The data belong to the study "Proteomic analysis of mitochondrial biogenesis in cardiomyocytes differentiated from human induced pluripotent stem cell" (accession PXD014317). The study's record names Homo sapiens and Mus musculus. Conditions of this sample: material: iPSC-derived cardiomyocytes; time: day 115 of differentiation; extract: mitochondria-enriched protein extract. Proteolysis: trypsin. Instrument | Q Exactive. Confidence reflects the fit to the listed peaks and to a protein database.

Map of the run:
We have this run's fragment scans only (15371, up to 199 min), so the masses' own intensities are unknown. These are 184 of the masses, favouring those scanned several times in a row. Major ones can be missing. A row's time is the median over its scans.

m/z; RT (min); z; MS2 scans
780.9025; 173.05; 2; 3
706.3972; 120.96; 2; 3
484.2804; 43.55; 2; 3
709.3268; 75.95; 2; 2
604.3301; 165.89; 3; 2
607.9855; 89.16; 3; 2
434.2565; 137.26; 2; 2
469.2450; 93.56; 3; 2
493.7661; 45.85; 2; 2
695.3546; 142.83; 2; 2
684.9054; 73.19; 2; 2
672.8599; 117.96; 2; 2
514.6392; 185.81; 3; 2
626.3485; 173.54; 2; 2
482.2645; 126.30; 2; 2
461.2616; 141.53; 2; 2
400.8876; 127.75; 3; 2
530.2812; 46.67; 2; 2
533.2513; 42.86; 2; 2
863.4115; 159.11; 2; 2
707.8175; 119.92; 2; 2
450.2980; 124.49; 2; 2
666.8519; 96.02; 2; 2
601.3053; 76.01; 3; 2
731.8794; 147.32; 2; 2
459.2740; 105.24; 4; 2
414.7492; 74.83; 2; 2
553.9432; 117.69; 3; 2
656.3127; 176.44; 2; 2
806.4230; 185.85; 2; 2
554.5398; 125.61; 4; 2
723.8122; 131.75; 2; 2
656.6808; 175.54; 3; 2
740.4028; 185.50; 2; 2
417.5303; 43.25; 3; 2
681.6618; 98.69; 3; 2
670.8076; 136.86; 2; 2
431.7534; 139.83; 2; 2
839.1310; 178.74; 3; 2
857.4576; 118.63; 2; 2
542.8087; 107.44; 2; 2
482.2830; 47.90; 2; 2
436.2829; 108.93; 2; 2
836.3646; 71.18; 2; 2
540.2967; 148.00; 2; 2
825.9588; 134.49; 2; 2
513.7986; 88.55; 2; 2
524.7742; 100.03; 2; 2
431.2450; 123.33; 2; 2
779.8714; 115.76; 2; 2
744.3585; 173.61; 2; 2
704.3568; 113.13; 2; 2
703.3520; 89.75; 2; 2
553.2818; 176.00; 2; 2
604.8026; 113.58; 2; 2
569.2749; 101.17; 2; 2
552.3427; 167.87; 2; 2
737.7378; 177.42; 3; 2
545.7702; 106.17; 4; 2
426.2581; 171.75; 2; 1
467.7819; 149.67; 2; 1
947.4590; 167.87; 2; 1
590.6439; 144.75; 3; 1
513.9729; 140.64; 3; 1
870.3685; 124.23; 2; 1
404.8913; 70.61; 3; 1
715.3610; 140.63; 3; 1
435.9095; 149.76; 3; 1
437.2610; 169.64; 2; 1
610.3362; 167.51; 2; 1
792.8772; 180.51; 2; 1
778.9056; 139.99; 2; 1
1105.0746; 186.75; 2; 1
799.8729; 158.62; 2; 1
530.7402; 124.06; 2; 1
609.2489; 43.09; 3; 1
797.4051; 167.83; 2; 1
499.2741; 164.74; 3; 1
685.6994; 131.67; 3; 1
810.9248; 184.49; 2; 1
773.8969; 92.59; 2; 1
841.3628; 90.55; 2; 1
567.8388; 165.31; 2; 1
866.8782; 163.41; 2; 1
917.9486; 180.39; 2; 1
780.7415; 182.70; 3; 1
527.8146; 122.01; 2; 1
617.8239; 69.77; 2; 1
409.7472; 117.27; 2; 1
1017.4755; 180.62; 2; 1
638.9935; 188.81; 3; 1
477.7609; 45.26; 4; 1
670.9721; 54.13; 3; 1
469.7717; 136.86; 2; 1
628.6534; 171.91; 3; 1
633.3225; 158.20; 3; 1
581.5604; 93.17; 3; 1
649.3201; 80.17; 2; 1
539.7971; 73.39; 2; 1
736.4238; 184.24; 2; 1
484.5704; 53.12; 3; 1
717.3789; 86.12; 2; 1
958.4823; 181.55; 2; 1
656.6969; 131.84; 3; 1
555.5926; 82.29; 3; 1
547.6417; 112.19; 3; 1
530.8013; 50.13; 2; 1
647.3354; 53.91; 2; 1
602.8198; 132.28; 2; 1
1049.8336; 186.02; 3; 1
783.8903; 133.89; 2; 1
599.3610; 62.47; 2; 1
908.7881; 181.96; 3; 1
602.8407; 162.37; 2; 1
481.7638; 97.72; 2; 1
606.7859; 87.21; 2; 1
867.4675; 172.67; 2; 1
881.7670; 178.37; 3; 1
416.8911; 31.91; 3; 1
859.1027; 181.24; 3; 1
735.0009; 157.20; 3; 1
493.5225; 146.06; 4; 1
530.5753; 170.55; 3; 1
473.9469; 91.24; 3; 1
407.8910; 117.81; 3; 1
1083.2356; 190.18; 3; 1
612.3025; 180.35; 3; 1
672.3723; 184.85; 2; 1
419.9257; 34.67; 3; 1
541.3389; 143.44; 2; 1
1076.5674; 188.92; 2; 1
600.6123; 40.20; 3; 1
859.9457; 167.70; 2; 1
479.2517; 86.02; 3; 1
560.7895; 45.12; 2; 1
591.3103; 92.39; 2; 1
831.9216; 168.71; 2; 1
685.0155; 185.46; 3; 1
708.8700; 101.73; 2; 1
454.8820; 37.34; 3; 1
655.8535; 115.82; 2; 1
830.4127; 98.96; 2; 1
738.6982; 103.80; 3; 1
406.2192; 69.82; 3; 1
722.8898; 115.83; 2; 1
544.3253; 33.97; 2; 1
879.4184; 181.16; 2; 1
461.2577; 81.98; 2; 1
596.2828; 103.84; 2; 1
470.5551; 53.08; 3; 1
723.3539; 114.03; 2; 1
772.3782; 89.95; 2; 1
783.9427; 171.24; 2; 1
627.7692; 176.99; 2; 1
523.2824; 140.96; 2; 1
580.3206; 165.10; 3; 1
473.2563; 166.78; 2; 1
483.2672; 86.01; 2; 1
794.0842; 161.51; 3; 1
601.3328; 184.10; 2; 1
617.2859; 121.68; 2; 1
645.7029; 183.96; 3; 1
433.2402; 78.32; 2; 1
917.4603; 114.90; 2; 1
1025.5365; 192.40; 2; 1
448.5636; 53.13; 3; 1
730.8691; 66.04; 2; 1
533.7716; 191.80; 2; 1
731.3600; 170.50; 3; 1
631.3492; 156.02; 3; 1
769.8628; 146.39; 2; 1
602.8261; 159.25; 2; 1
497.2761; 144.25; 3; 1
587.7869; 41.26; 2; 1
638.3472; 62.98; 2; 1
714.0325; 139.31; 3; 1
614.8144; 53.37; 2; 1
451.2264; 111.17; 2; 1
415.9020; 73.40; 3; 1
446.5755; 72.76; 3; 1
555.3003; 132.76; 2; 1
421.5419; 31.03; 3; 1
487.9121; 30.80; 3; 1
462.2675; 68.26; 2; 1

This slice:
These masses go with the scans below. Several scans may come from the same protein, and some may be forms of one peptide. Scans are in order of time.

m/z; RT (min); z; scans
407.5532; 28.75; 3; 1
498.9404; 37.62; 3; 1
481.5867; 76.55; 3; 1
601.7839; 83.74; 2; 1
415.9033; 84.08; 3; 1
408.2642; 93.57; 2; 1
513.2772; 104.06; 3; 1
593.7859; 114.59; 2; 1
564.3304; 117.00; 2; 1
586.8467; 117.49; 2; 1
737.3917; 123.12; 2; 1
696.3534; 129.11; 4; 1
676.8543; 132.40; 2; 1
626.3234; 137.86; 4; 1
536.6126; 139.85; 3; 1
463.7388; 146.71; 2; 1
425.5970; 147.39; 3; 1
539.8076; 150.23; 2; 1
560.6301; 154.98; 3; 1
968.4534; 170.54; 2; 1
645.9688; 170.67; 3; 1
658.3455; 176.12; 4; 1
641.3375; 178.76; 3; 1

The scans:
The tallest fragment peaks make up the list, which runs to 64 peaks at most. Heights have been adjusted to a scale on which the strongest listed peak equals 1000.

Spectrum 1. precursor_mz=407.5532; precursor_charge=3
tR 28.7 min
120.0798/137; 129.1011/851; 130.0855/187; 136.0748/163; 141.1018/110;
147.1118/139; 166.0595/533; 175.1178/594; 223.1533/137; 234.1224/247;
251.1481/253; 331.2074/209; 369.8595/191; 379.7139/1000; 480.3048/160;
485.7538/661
ID: IHPDGRVDGVR, probability 90%
Identified fragments:
y1 175.1178
y3 331.2074
y7^2 379.7139
y9^2 485.7538
y10^3 369.8595
b2 251.1481
a2 223.1533

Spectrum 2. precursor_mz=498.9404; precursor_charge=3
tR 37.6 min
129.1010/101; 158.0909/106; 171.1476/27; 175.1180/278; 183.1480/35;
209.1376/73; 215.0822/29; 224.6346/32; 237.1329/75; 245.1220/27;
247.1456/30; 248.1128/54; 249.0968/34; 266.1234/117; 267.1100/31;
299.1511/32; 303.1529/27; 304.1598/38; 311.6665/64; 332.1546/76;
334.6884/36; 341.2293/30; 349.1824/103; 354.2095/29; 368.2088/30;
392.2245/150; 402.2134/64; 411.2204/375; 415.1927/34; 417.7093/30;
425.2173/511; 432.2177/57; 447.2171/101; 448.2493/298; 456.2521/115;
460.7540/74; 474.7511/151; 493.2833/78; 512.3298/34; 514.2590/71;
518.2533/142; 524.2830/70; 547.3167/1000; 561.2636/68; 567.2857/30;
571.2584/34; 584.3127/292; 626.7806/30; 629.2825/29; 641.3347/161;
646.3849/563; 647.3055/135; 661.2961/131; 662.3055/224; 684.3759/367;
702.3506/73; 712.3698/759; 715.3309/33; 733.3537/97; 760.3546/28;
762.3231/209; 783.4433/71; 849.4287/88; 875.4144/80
ID: RLAQDGAHVVVSSR, probability 99%
Identified fragments:
y1 175.1180
y3 349.1824
y4 448.2493
y5 547.3167
y6 646.3849
y7 783.4433
y7^2 392.2245
y9^2 456.2521
b3 341.2293
b5 584.3127
b6 641.3347
b7 712.3698
b8 849.4287
b8^2 425.2173
b9^2 474.7511
b10^2 524.2830
y1-17 158.0909
y2-17 245.1220
y3-17 332.1546
b5-17 567.2857
a7 684.3759
internal HV-28 209.1376
internal HV 237.1329
internal GAH 266.1234

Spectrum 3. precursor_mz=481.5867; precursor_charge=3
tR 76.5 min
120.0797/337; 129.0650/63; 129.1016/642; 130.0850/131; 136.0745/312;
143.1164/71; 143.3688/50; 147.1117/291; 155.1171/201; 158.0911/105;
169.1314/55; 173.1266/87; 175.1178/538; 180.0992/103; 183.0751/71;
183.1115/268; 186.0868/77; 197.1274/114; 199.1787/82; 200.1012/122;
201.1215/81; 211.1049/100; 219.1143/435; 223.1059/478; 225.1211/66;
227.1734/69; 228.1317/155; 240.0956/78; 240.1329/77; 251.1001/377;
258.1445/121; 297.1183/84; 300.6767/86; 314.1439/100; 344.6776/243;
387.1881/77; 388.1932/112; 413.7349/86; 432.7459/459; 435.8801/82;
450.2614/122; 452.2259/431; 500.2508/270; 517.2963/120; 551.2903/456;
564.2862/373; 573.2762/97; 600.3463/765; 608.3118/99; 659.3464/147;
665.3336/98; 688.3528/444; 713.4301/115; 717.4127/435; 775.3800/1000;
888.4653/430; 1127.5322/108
ID: INAQQLSHVNYR, probability 99%
Identified fragments:
y1 175.1178
y3 452.2259
y4 551.2903
y5 688.3528
y5^2 344.6776
y6 775.3800
y6^2 388.1932
y7 888.4653
y10^2 608.3118
y11^2 665.3336
b2 228.1317
y1-17 158.0911
y8-17^2 500.2508
b2-17 211.1049
internal LS-28 173.1266
internal LS-18 183.1115
internal NA 186.0868
internal AQ 200.1012
internal LS 201.1215
internal NAQ 314.1439
imm(Y) 136.0745

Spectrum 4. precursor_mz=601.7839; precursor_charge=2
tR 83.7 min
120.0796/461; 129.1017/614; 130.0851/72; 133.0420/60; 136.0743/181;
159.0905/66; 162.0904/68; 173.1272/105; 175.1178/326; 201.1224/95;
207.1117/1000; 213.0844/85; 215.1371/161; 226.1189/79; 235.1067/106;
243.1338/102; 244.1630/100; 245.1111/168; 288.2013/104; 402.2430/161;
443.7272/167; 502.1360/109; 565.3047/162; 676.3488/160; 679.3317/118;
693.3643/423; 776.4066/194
ID: SFQM[+15.9949]QYNLR, probability 99%
Identified fragments:
y1 175.1178
y2 288.2013
y3 402.2430
y4 565.3047
y5 693.3643
b2 235.1067
a2 207.1117
imm(F) 120.0796
imm(Y) 136.0743

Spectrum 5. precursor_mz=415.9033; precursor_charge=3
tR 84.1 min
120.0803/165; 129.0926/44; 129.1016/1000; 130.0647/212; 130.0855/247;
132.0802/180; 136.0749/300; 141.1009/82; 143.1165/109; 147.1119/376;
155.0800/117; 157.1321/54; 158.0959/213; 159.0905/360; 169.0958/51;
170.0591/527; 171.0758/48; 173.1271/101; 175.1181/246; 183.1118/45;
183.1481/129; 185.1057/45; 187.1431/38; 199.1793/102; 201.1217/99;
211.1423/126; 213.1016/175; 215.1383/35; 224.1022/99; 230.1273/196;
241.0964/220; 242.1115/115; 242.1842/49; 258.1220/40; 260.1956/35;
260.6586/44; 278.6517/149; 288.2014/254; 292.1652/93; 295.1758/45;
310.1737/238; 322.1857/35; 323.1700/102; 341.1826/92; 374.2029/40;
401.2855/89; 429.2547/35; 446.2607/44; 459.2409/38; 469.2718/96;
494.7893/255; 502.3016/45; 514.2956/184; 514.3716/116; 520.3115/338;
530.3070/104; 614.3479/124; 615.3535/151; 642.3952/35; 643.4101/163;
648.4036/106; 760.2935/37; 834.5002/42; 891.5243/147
ID: WAPGSVKPIYK, probability 99%
Identified fragments:
y1 147.1119
y2 310.1737
y4 520.3115
y4^2 260.6586
y5 648.4036
y7 834.5002
y8 891.5243
y8^2 446.2607
y9^2 494.7893
y10^2 530.3070
b2 258.1220
y1-18 129.1016
y1-17 130.0855
y2-18 292.1652
y4-18 502.3016
a2 230.1273
internal PGS-18 224.1022
internal PGS 242.1115
internal PGSV 341.1826
internal PIY 374.2029
internal PGSVK 469.2718
imm(Y) 136.0749
imm(W) 159.0905

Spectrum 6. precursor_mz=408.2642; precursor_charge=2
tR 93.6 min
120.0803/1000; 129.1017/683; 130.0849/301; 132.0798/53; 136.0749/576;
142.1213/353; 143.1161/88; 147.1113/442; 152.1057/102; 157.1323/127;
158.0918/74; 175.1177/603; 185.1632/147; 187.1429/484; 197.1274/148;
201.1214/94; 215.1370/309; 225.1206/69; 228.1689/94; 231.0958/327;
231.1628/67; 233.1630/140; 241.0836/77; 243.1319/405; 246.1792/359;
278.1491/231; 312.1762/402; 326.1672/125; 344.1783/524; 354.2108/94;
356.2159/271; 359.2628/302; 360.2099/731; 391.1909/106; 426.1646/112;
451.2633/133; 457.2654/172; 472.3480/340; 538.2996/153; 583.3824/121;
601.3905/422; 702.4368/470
ID: LTELLVK, probability 99%
Identified fragments:
y1 147.1113
y2 246.1792
y3 359.2628
y4 472.3480
y5 601.3905
y6 702.4368
b2 215.1370
b3 344.1783
b4 457.2654
y1-18 129.1017
y1-17 130.0849
y2-18 228.1689
y5-18 583.3824
b2-18 197.1274
b3-18 326.1672
a2 187.1429
internal ELL 356.2159

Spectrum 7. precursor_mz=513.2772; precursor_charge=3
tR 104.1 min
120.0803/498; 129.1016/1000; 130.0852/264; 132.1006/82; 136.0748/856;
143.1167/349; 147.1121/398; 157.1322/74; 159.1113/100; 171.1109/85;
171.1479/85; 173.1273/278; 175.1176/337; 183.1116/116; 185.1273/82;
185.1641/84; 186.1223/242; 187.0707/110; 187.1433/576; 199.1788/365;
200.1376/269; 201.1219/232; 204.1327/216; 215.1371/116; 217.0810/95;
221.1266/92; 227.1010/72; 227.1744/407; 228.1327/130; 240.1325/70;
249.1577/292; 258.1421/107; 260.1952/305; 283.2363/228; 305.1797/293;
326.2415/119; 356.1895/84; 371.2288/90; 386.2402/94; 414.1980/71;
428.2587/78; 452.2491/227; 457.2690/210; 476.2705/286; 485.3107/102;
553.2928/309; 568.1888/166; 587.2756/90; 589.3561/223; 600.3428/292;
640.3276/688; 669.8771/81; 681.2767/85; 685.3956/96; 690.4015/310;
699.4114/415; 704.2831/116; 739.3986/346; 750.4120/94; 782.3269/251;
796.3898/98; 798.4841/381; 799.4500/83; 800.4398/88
ID: GKLSVQGEVSTFTGK, probability 99%
Identified fragments:
y1 147.1121
y2 204.1327
y3 305.1797
y4 452.2491
y5 553.2928
y6 640.3276
y7 739.3986
b2 186.1223
b4 386.2402
b5 485.3107
y1-18 129.1016
y1-17 130.0852
internal VQGE 414.1980
imm(F) 120.0803

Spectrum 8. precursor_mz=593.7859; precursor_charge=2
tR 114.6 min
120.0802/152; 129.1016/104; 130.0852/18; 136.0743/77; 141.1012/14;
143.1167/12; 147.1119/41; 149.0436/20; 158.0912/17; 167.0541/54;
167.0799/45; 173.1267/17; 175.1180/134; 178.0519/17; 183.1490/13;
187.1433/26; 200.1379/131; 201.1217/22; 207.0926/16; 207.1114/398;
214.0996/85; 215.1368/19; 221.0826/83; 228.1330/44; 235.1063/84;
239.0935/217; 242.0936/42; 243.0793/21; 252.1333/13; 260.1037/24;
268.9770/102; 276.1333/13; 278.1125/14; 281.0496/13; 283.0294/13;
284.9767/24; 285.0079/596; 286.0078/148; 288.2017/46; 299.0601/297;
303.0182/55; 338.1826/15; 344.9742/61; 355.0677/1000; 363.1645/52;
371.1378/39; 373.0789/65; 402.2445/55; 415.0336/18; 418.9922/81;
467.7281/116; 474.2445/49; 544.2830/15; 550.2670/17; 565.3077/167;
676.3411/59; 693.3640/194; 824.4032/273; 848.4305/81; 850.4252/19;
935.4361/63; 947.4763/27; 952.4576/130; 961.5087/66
Compared with scan 4, the neutral mass is about 16.00 Da lighter. Recurring here: scan 4's b2, y1, y2, y3, y4 and y5.
ID: SFQMQYNLR, probability 99%
Identified fragments:
y1 175.1180
y2 288.2017
y3 402.2445
y4 565.3077
y5 693.3640
y6 824.4032
y7 952.4576
y8^2 550.2670
b2 235.1063
b3 363.1645
y1-17 158.0912
y5-17 676.3411
y7-17 935.4361
a2 207.1114
imm(F) 120.0802
imm(Y) 136.0743

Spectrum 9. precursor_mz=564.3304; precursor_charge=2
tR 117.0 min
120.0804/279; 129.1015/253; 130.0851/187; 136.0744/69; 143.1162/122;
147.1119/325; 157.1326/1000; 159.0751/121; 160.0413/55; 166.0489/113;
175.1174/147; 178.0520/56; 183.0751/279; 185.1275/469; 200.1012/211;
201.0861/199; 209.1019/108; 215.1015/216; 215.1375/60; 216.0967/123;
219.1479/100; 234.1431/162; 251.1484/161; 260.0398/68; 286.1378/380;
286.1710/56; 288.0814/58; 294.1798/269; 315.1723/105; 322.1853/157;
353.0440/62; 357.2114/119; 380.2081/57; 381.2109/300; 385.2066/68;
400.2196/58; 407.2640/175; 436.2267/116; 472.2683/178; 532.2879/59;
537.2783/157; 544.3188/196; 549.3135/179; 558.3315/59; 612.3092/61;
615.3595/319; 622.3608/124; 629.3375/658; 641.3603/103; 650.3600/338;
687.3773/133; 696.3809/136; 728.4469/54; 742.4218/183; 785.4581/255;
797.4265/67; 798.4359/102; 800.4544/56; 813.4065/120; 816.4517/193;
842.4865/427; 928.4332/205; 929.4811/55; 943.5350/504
ID: ALTGGIAHLFK, probability 99%
Identified fragments:
y1 147.1119
y2 294.1798
y3 407.2640
y4 544.3188
y5 615.3595
y6 728.4469
y7 785.4581
y8 842.4865
y9 943.5350
y9^2 472.2683
b2 185.1275
b3 286.1710
b5 400.2196
y1-18 129.1015
y1-17 130.0851
a2 157.1326
internal TG 159.0751
internal AH 209.1019
internal LT 215.1375
internal TGG 216.0967
internal HL 251.1484
internal IAH 322.1853
imm(F) 120.0804

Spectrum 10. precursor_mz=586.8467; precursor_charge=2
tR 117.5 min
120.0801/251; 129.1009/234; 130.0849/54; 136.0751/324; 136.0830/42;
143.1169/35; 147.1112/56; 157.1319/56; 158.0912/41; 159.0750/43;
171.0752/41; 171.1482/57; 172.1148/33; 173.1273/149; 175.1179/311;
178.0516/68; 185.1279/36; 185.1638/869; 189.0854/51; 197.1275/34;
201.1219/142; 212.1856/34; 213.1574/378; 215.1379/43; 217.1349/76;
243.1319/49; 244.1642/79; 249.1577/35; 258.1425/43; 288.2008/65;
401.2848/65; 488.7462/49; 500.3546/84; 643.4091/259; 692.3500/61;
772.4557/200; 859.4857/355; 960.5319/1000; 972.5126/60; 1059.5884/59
ID: IVTSEE[+14.0157]VIIR, probability 90%
Identified fragments:
y1 175.1179
y2 288.2008
y3 401.2848
y4 500.3546
y5 643.4091
y6 772.4557
y7 859.4857
y8 960.5319
y9 1059.5884
b2 213.1574
y1-17 158.0912
a2 185.1638
internal TS-18 171.0752
internal VT-28 173.1273
internal TS 189.0854
internal VT 201.1219
internal E[+14.0157]V-28 215.1379
internal E[+14.0157]V 243.1319

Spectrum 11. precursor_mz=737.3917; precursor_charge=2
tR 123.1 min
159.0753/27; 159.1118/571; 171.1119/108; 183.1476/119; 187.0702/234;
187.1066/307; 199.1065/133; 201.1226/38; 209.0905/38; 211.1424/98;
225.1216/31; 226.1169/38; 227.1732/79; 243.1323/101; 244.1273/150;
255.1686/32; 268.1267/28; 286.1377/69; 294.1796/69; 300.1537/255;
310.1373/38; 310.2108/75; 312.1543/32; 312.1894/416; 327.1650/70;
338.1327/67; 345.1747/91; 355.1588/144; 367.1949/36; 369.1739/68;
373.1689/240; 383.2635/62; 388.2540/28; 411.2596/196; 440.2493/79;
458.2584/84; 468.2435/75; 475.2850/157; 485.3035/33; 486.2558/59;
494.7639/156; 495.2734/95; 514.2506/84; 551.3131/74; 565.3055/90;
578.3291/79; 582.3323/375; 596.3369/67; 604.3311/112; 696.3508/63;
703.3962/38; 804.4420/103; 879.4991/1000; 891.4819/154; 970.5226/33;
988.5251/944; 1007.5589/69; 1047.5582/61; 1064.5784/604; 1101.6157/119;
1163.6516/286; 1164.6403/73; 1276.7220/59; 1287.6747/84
ID: SVGELPSTVESLQK, probability 99%
Identified fragments:
y3 388.2540
y4 475.2850
y5 604.3311
y6 703.3962
y7 804.4420
y8 891.4819
y9 988.5251
y9^2 494.7639
y10 1101.6157
y10^2 551.3131
y12 1287.6747
b2 187.1066
b3 244.1273
b4 373.1689
b5 486.2558
y4-17 458.2584
y9-18 970.5226
b3-18 226.1169
b4-18 355.1588
b5-18 468.2435
b6-18 565.3055
a2 159.1118
a4 345.1747
internal VGE-18 268.1267
internal VGE 286.1377
internal GEL 300.1537
internal PSTVE 514.2506

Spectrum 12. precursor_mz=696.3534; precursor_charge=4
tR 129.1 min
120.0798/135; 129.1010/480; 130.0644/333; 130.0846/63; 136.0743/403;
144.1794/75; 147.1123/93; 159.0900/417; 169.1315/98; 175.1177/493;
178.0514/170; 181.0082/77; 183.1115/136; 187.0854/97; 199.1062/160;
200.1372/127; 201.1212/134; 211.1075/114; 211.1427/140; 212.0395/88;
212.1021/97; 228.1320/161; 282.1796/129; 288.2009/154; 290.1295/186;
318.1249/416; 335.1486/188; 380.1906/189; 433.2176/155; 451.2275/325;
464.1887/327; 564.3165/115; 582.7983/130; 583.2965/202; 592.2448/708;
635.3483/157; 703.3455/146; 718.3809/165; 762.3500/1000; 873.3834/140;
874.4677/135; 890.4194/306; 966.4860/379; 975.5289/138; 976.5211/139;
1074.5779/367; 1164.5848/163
ID: EIHALASASKPLASWTTQQGIQEC[+57.0215]R, probability 90%
Identified fragments:
y1 175.1177
y2 335.1486
y3 464.1887
y4 592.2448
y6 762.3500
y7 890.4194
b3 380.1906
b4 451.2275
b5 564.3165
b6 635.3483
y2-17 318.1249
y7-17 873.3834
b4-18 433.2176
internal PL 211.1427
internal PLA 282.1796
imm(W) 159.0900

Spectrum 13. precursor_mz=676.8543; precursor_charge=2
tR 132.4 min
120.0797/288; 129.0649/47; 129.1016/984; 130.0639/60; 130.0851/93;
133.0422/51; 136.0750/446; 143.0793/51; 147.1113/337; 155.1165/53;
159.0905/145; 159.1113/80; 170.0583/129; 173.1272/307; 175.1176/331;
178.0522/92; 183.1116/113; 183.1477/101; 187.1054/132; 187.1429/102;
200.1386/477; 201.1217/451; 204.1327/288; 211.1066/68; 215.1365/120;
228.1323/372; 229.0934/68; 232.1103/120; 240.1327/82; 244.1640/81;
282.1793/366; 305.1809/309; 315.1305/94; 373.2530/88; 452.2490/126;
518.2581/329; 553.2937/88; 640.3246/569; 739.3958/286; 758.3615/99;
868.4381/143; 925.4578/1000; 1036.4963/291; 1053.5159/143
Compared with scan 7, the neutral mass is about 185.12 Da lighter. The peaks in common include scan 7's y1, y2, y3, y4, y5, y6 and y7. Shifted by that mass: scan 7's b4 to 201.1217 (b2 here).
ID: LSVQGEVSTFTGK, probability 99%
Identified fragments:
y1 147.1113
y2 204.1327
y3 305.1809
y4 452.2490
y5 553.2937
y6 640.3246
y7 739.3958
y8 868.4381
y9 925.4578
y10 1053.5159
b2 201.1217
y1-18 129.1016
y1-17 130.0851
y2-17 187.1054
y10-17 1036.4963
y10-18^2 518.2581
b2-18 183.1116
b3-18 282.1793
a2 173.1272
internal VQ-28 200.1386
internal VQ 228.1323
internal QGE 315.1305
imm(F) 120.0797

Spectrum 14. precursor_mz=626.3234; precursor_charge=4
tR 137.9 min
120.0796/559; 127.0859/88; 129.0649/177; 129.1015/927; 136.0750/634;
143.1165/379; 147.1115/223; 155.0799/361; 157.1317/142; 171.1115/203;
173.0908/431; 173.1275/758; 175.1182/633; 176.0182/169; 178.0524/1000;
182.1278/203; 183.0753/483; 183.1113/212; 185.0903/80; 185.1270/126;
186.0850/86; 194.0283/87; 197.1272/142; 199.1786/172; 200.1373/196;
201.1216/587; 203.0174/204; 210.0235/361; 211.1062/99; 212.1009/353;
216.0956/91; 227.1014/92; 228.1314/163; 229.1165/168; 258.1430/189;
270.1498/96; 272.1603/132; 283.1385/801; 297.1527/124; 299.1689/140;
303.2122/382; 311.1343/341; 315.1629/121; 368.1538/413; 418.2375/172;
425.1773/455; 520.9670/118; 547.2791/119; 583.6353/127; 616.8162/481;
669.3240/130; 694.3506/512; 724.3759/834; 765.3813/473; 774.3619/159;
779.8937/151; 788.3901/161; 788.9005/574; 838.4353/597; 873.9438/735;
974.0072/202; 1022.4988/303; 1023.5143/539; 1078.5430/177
ID: EAGAGGLSIAVEGPSKAEIAFEDRK, probability 99%
Identified fragments:
y1 147.1115
y2 303.2122
y3 418.2375
y4 547.2791
y5 694.3506
y6 765.3813
y9 1078.5430
y13^2 724.3759
y14^2 788.9005
y15^2 838.4353
y16^2 873.9438
y18^2 974.0072
y1-18 129.1015
y14-18^2 779.8937
b2-18 183.0753
b4-18 311.1343
b5-18 368.1538
b6-18 425.1773
a2 173.0908
internal GAG 186.0850
internal GGL 228.1314
internal GLS 258.1430
internal SIA 272.1603
internal AGGL 299.1689
internal GGLS 315.1629
imm(F) 120.0796

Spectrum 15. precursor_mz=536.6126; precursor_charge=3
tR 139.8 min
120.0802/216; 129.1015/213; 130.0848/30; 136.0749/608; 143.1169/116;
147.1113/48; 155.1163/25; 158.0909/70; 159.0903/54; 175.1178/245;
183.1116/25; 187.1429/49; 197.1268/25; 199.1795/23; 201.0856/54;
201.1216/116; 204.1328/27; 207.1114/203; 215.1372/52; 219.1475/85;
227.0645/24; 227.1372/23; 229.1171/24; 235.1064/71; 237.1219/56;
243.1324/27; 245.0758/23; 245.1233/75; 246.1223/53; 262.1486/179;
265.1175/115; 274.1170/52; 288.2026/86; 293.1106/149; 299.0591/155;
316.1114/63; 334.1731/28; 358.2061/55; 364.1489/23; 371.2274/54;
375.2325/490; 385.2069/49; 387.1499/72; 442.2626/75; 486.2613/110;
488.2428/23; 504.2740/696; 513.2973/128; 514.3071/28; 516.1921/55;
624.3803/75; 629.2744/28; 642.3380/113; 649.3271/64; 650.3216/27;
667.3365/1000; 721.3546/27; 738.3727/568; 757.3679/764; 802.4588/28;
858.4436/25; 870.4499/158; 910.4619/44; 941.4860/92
ID: LQTEPLSTSFEISR, probability 80%; or LTQEPLSTSFEISR, probability 10%
These differ by one swap of neighbours.
Identified fragments under the best match:
y1 175.1178
y2 262.1486
y3 375.2325
y4 504.2740
y6 738.3727
b8 870.4499
y1-17 158.0909
y2-17 245.1233
y3-17 358.2061
y4-18 486.2613
internal SFE 364.1489
imm(F) 120.0802

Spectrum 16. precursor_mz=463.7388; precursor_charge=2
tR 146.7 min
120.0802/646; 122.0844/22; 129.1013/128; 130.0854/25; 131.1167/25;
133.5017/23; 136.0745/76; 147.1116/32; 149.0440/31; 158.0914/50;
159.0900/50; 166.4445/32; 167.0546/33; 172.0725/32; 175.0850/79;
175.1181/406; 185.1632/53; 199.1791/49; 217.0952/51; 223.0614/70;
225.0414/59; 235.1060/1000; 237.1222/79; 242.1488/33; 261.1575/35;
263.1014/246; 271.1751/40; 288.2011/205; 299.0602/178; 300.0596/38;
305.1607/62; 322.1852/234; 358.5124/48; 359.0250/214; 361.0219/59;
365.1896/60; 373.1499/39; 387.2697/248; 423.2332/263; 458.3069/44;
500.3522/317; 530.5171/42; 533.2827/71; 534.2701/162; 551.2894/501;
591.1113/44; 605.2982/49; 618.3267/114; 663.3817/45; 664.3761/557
ID: DFLQTFR, probability 99%
Identified fragments:
y1 175.1181
y2 322.1852
y3 423.2332
y4 551.2894
y5 664.3761
b2 263.1014
b5 605.2982
y1-17 158.0914
y2-17 305.1607
y4-18 533.2827
y4-17 534.2701
a2 235.1060
internal LQ 242.1488
internal FL 261.1575
imm(F) 120.0802

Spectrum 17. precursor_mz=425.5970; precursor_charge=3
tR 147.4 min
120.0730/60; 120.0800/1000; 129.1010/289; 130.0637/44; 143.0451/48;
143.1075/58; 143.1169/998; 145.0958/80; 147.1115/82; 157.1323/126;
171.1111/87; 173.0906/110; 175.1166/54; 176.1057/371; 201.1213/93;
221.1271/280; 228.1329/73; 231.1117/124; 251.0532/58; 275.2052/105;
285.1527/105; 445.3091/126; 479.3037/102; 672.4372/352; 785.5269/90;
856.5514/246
ID: GLFTAINLGLKK, probability 99%
Identified fragments:
y1 147.1115
y2 275.2052
y4 445.3091
y6 672.4372
y8 856.5514
y9^2 479.3037
b2 171.1111
y1-18 129.1010
a2 143.1169
internal TA-28 145.0958
internal TA 173.0906
internal IN 228.1329
internal NLG 285.1527
imm(F) 120.0800

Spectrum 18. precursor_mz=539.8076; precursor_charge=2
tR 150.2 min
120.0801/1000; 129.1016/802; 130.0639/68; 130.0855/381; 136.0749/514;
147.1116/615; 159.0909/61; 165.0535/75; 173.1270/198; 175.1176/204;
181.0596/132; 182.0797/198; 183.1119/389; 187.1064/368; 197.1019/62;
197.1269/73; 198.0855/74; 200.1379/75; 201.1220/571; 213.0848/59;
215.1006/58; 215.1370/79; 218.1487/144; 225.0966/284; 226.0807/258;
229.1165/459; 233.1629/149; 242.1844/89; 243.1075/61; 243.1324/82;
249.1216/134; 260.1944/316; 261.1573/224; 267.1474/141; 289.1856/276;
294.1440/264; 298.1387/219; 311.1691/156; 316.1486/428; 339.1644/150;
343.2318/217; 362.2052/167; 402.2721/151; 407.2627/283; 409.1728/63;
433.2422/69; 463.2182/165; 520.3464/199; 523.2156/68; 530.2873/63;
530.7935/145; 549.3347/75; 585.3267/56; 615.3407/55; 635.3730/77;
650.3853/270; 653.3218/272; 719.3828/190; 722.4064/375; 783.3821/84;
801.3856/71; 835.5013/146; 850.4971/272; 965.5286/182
ID: LDSLTFLAAK, probability 99%
Identified fragments:
y1 147.1116
y2 218.1487
y3 289.1856
y4 402.2721
y5 549.3347
y6 650.3853
y8 850.4971
y9 965.5286
b2 229.1165
b3 316.1486
b5 530.2873
y1-18 129.1016
y1-17 130.0855
y2-18 200.1379
b3-18 298.1387
a2 201.1220
parent-18^2 530.7935
internal LTF 362.2052
internal TFLA 433.2422
imm(F) 120.0801

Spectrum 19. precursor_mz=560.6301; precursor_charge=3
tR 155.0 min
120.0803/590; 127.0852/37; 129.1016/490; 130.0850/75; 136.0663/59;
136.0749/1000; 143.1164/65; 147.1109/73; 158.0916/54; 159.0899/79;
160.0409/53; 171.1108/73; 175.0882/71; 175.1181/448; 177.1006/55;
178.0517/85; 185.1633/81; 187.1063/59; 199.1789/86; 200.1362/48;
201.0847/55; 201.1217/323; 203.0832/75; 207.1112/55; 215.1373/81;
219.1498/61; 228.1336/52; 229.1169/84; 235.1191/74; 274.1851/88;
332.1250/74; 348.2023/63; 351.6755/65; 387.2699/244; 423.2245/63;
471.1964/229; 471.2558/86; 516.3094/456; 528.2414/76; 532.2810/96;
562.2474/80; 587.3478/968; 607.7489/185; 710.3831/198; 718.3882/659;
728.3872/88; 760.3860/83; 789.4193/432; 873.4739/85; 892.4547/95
ID: NKDLIGSYAMAELVR, probability 98%
Identified fragments:
y1 175.1181
y2 274.1851
y3 387.2699
y4 516.3094
y5 587.3478
y6 718.3882
y7 789.4193
b4 471.2558
b7 728.3872
y1-17 158.0916
b7-18 710.3831
internal IG-28 143.1164
internal IG 171.1108
internal AM-28 175.0882
internal AE 201.0847
internal DL-28 201.1217
internal AM 203.0832
internal DL 229.1169
internal MAE 332.1250
imm(Y) 136.0749

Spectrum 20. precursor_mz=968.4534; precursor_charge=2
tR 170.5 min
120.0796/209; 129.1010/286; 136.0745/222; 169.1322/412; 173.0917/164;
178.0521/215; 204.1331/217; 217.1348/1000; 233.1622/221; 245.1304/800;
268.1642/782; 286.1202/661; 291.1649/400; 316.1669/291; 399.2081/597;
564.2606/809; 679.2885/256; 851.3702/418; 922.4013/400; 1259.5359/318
ID: LMATLFSSYATADTGDSGK, probability 99%
Identified fragments:
y2 204.1331
y3 291.1649
y6 564.2606
y7 679.2885
y9 851.3702
y10 922.4013
y13 1259.5359
b2 245.1304
b3 316.1669
y1-18 129.1010
b4-18 399.2081
a2 217.1348
internal AT 173.0917
imm(F) 120.0796
imm(Y) 136.0745

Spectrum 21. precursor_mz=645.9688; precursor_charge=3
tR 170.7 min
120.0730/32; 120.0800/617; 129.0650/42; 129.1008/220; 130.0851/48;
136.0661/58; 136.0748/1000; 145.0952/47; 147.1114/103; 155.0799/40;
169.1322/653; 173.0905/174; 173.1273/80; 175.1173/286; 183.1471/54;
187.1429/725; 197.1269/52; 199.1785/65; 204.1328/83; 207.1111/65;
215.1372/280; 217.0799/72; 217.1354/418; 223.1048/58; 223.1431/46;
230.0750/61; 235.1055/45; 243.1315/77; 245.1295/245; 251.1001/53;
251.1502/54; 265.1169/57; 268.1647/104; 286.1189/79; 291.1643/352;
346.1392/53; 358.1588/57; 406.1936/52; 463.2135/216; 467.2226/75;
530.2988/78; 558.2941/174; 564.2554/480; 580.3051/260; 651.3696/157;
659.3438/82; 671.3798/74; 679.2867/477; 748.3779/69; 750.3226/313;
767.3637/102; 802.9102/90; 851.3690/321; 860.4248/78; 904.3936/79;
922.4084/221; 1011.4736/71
The same neutral mass as scan 20, at another charge and at about the same time. The peaks in common include scan 20's b2, y2, y3, y6, y7, y9 and y10.
ID: LMATLFSSYATADTGDSGK, probability 99%
Identified fragments:
y1 147.1114
y2 204.1328
y3 291.1643
y4 406.1936
y5 463.2135
y6 564.2554
y7 679.2867
y8 750.3226
y9 851.3690
y10 922.4084
b2 245.1295
b5 530.2988
y1-18 129.1008
y1-17 130.0851
y5-18^2 223.1048
y10-18 904.3936
a2 217.1354
internal AT-28 145.0952
internal AT-18 155.0799
internal AT 173.0905
internal TL-28 187.1429
internal TL-18 197.1269
internal FS-28 207.1111
internal TL 215.1372
internal DT 217.0799
internal FS 235.1055
internal SY 251.1001
imm(F) 120.0800
imm(Y) 136.0748

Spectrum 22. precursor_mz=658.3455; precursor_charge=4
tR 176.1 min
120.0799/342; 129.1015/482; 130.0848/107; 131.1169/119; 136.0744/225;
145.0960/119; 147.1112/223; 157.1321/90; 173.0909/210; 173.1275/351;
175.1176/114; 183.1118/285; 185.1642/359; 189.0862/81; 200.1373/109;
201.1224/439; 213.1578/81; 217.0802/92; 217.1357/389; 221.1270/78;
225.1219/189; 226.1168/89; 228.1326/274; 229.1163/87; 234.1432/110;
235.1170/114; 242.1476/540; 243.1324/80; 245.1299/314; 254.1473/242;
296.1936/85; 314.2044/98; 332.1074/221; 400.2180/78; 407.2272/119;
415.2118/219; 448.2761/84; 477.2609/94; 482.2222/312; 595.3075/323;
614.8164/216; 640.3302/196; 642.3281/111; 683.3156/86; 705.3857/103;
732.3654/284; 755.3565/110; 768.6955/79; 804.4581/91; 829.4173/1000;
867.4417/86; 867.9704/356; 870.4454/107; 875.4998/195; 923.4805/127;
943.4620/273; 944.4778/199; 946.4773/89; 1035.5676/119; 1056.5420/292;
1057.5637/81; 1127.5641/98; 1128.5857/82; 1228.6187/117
ID: INKLM[+15.9949]NESLMLVTALNPHIGYDK, probability 70%; or INKLMNESLM[+15.9949]LVTALNPHIGYDK, probability 30%
Too few site-determining ions to place the modification firmly.
Identified fragments under the best match:
y1 147.1112
y4 482.2222
y5 595.3075
y6 732.3654
y7 829.4173
y7^2 415.2118
y8 943.4620
y9 1056.5420
y10 1127.5641
y11 1228.6187
y11^2 614.8164
b2 228.1326
y1-18 129.1015
y1-17 130.0848
a2 200.1373
internal LVT-18 296.1936
internal LVT 314.2044
internal TALN 400.2180
internal PHIGYD 683.3156
imm(Y) 136.0744

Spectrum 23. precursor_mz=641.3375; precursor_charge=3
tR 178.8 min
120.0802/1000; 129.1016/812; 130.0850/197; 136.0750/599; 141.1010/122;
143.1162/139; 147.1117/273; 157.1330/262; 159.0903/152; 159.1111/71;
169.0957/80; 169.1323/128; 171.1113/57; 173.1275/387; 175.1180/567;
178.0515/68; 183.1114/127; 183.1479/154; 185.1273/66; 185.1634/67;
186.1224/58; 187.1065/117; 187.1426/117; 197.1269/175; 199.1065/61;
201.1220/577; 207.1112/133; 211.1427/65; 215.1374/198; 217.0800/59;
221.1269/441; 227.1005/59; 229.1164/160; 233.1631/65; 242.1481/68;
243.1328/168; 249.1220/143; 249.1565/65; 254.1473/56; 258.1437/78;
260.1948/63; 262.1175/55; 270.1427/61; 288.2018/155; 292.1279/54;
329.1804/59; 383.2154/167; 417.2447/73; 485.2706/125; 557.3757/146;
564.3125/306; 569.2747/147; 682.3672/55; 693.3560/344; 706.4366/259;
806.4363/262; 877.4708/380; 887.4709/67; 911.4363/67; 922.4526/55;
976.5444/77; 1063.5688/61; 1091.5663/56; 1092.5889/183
ID: QM[+15.9949]KLENVSVALEFLER, probability 99%
Identified fragments:
y1 175.1180
y3 417.2447
y4 564.3125
y5 693.3560
y6 806.4363
y7 877.4708
y8 976.5444
y9 1063.5688
internal SVA 258.1437
internal KLEN 485.2706
imm(F) 120.0802

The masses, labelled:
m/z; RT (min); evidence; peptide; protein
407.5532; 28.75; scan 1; IHPDGRVDGVR; FGF2
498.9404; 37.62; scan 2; RLAQDGAHVVVSSR; DHRS4
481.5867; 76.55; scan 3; INAQQLSHVNYR; NRAP
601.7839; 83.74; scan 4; SFQM[+15.9949]QYNLR; DARS2
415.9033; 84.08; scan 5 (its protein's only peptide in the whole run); WAPGSVKPIYK; MRPS18A (rests on one peptide)
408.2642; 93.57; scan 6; LTELLVK; SGPL1
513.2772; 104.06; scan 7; GKLSVQGEVSTFTGK; MLEC
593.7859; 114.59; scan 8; SFQMQYNLR; DARS2
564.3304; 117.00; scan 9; ALTGGIAHLFK; DLD
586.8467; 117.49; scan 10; IVTSEE[+14.0157]VIIR; NPTN
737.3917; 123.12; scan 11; SVGELPSTVESLQK; CKAP4
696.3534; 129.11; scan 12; EIHALASASKPLASWTTQQGIQEC[+57.0215]R; ACOX3
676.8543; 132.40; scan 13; LSVQGEVSTFTGK; MLEC
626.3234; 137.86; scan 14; EAGAGGLSIAVEGPSKAEIAFEDRK; FLNC
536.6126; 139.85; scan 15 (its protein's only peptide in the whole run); LQTEPLSTSFEISR (uncertain); KIF20B, if the peptide is right (rests on one peptide)
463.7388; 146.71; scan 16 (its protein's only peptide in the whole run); DFLQTFR; MTG1 (rests on one peptide)
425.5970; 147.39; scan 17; GLFTAINLGLKK; SMPD1
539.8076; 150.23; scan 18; LDSLTFLAAK; NRAP
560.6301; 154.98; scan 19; NKDLIGSYAMAELVR; ARVCF
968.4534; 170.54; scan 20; LMATLFSSYATADTGDSGK; MYH6
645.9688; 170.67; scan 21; LMATLFSSYATADTGDSGK; MYH6
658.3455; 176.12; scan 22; INKLM[+15.9949]NESLMLVTALNPHIGYDK (site uncertain); FH
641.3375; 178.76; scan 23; QM[+15.9949]KLENVSVALEFLER; FLNC

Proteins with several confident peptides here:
- Scans 3 and 18: 2 peptides of Nebulin-related-anchoring protein (NRAP, Q86VF7). These scans cover residues 502-513 and 802-811 of its 1730 residues.
- Scans 7 and 13: 2 peptides of Malectin (MLEC, Q14165). These scans cover residues 176-190 of its 292 residues.
- Scans 14 and 23: 2 peptides of Filamin-C (FLNC, Q14315). These scans cover residues 94-109 and 2341-2365 of its 2725 residues.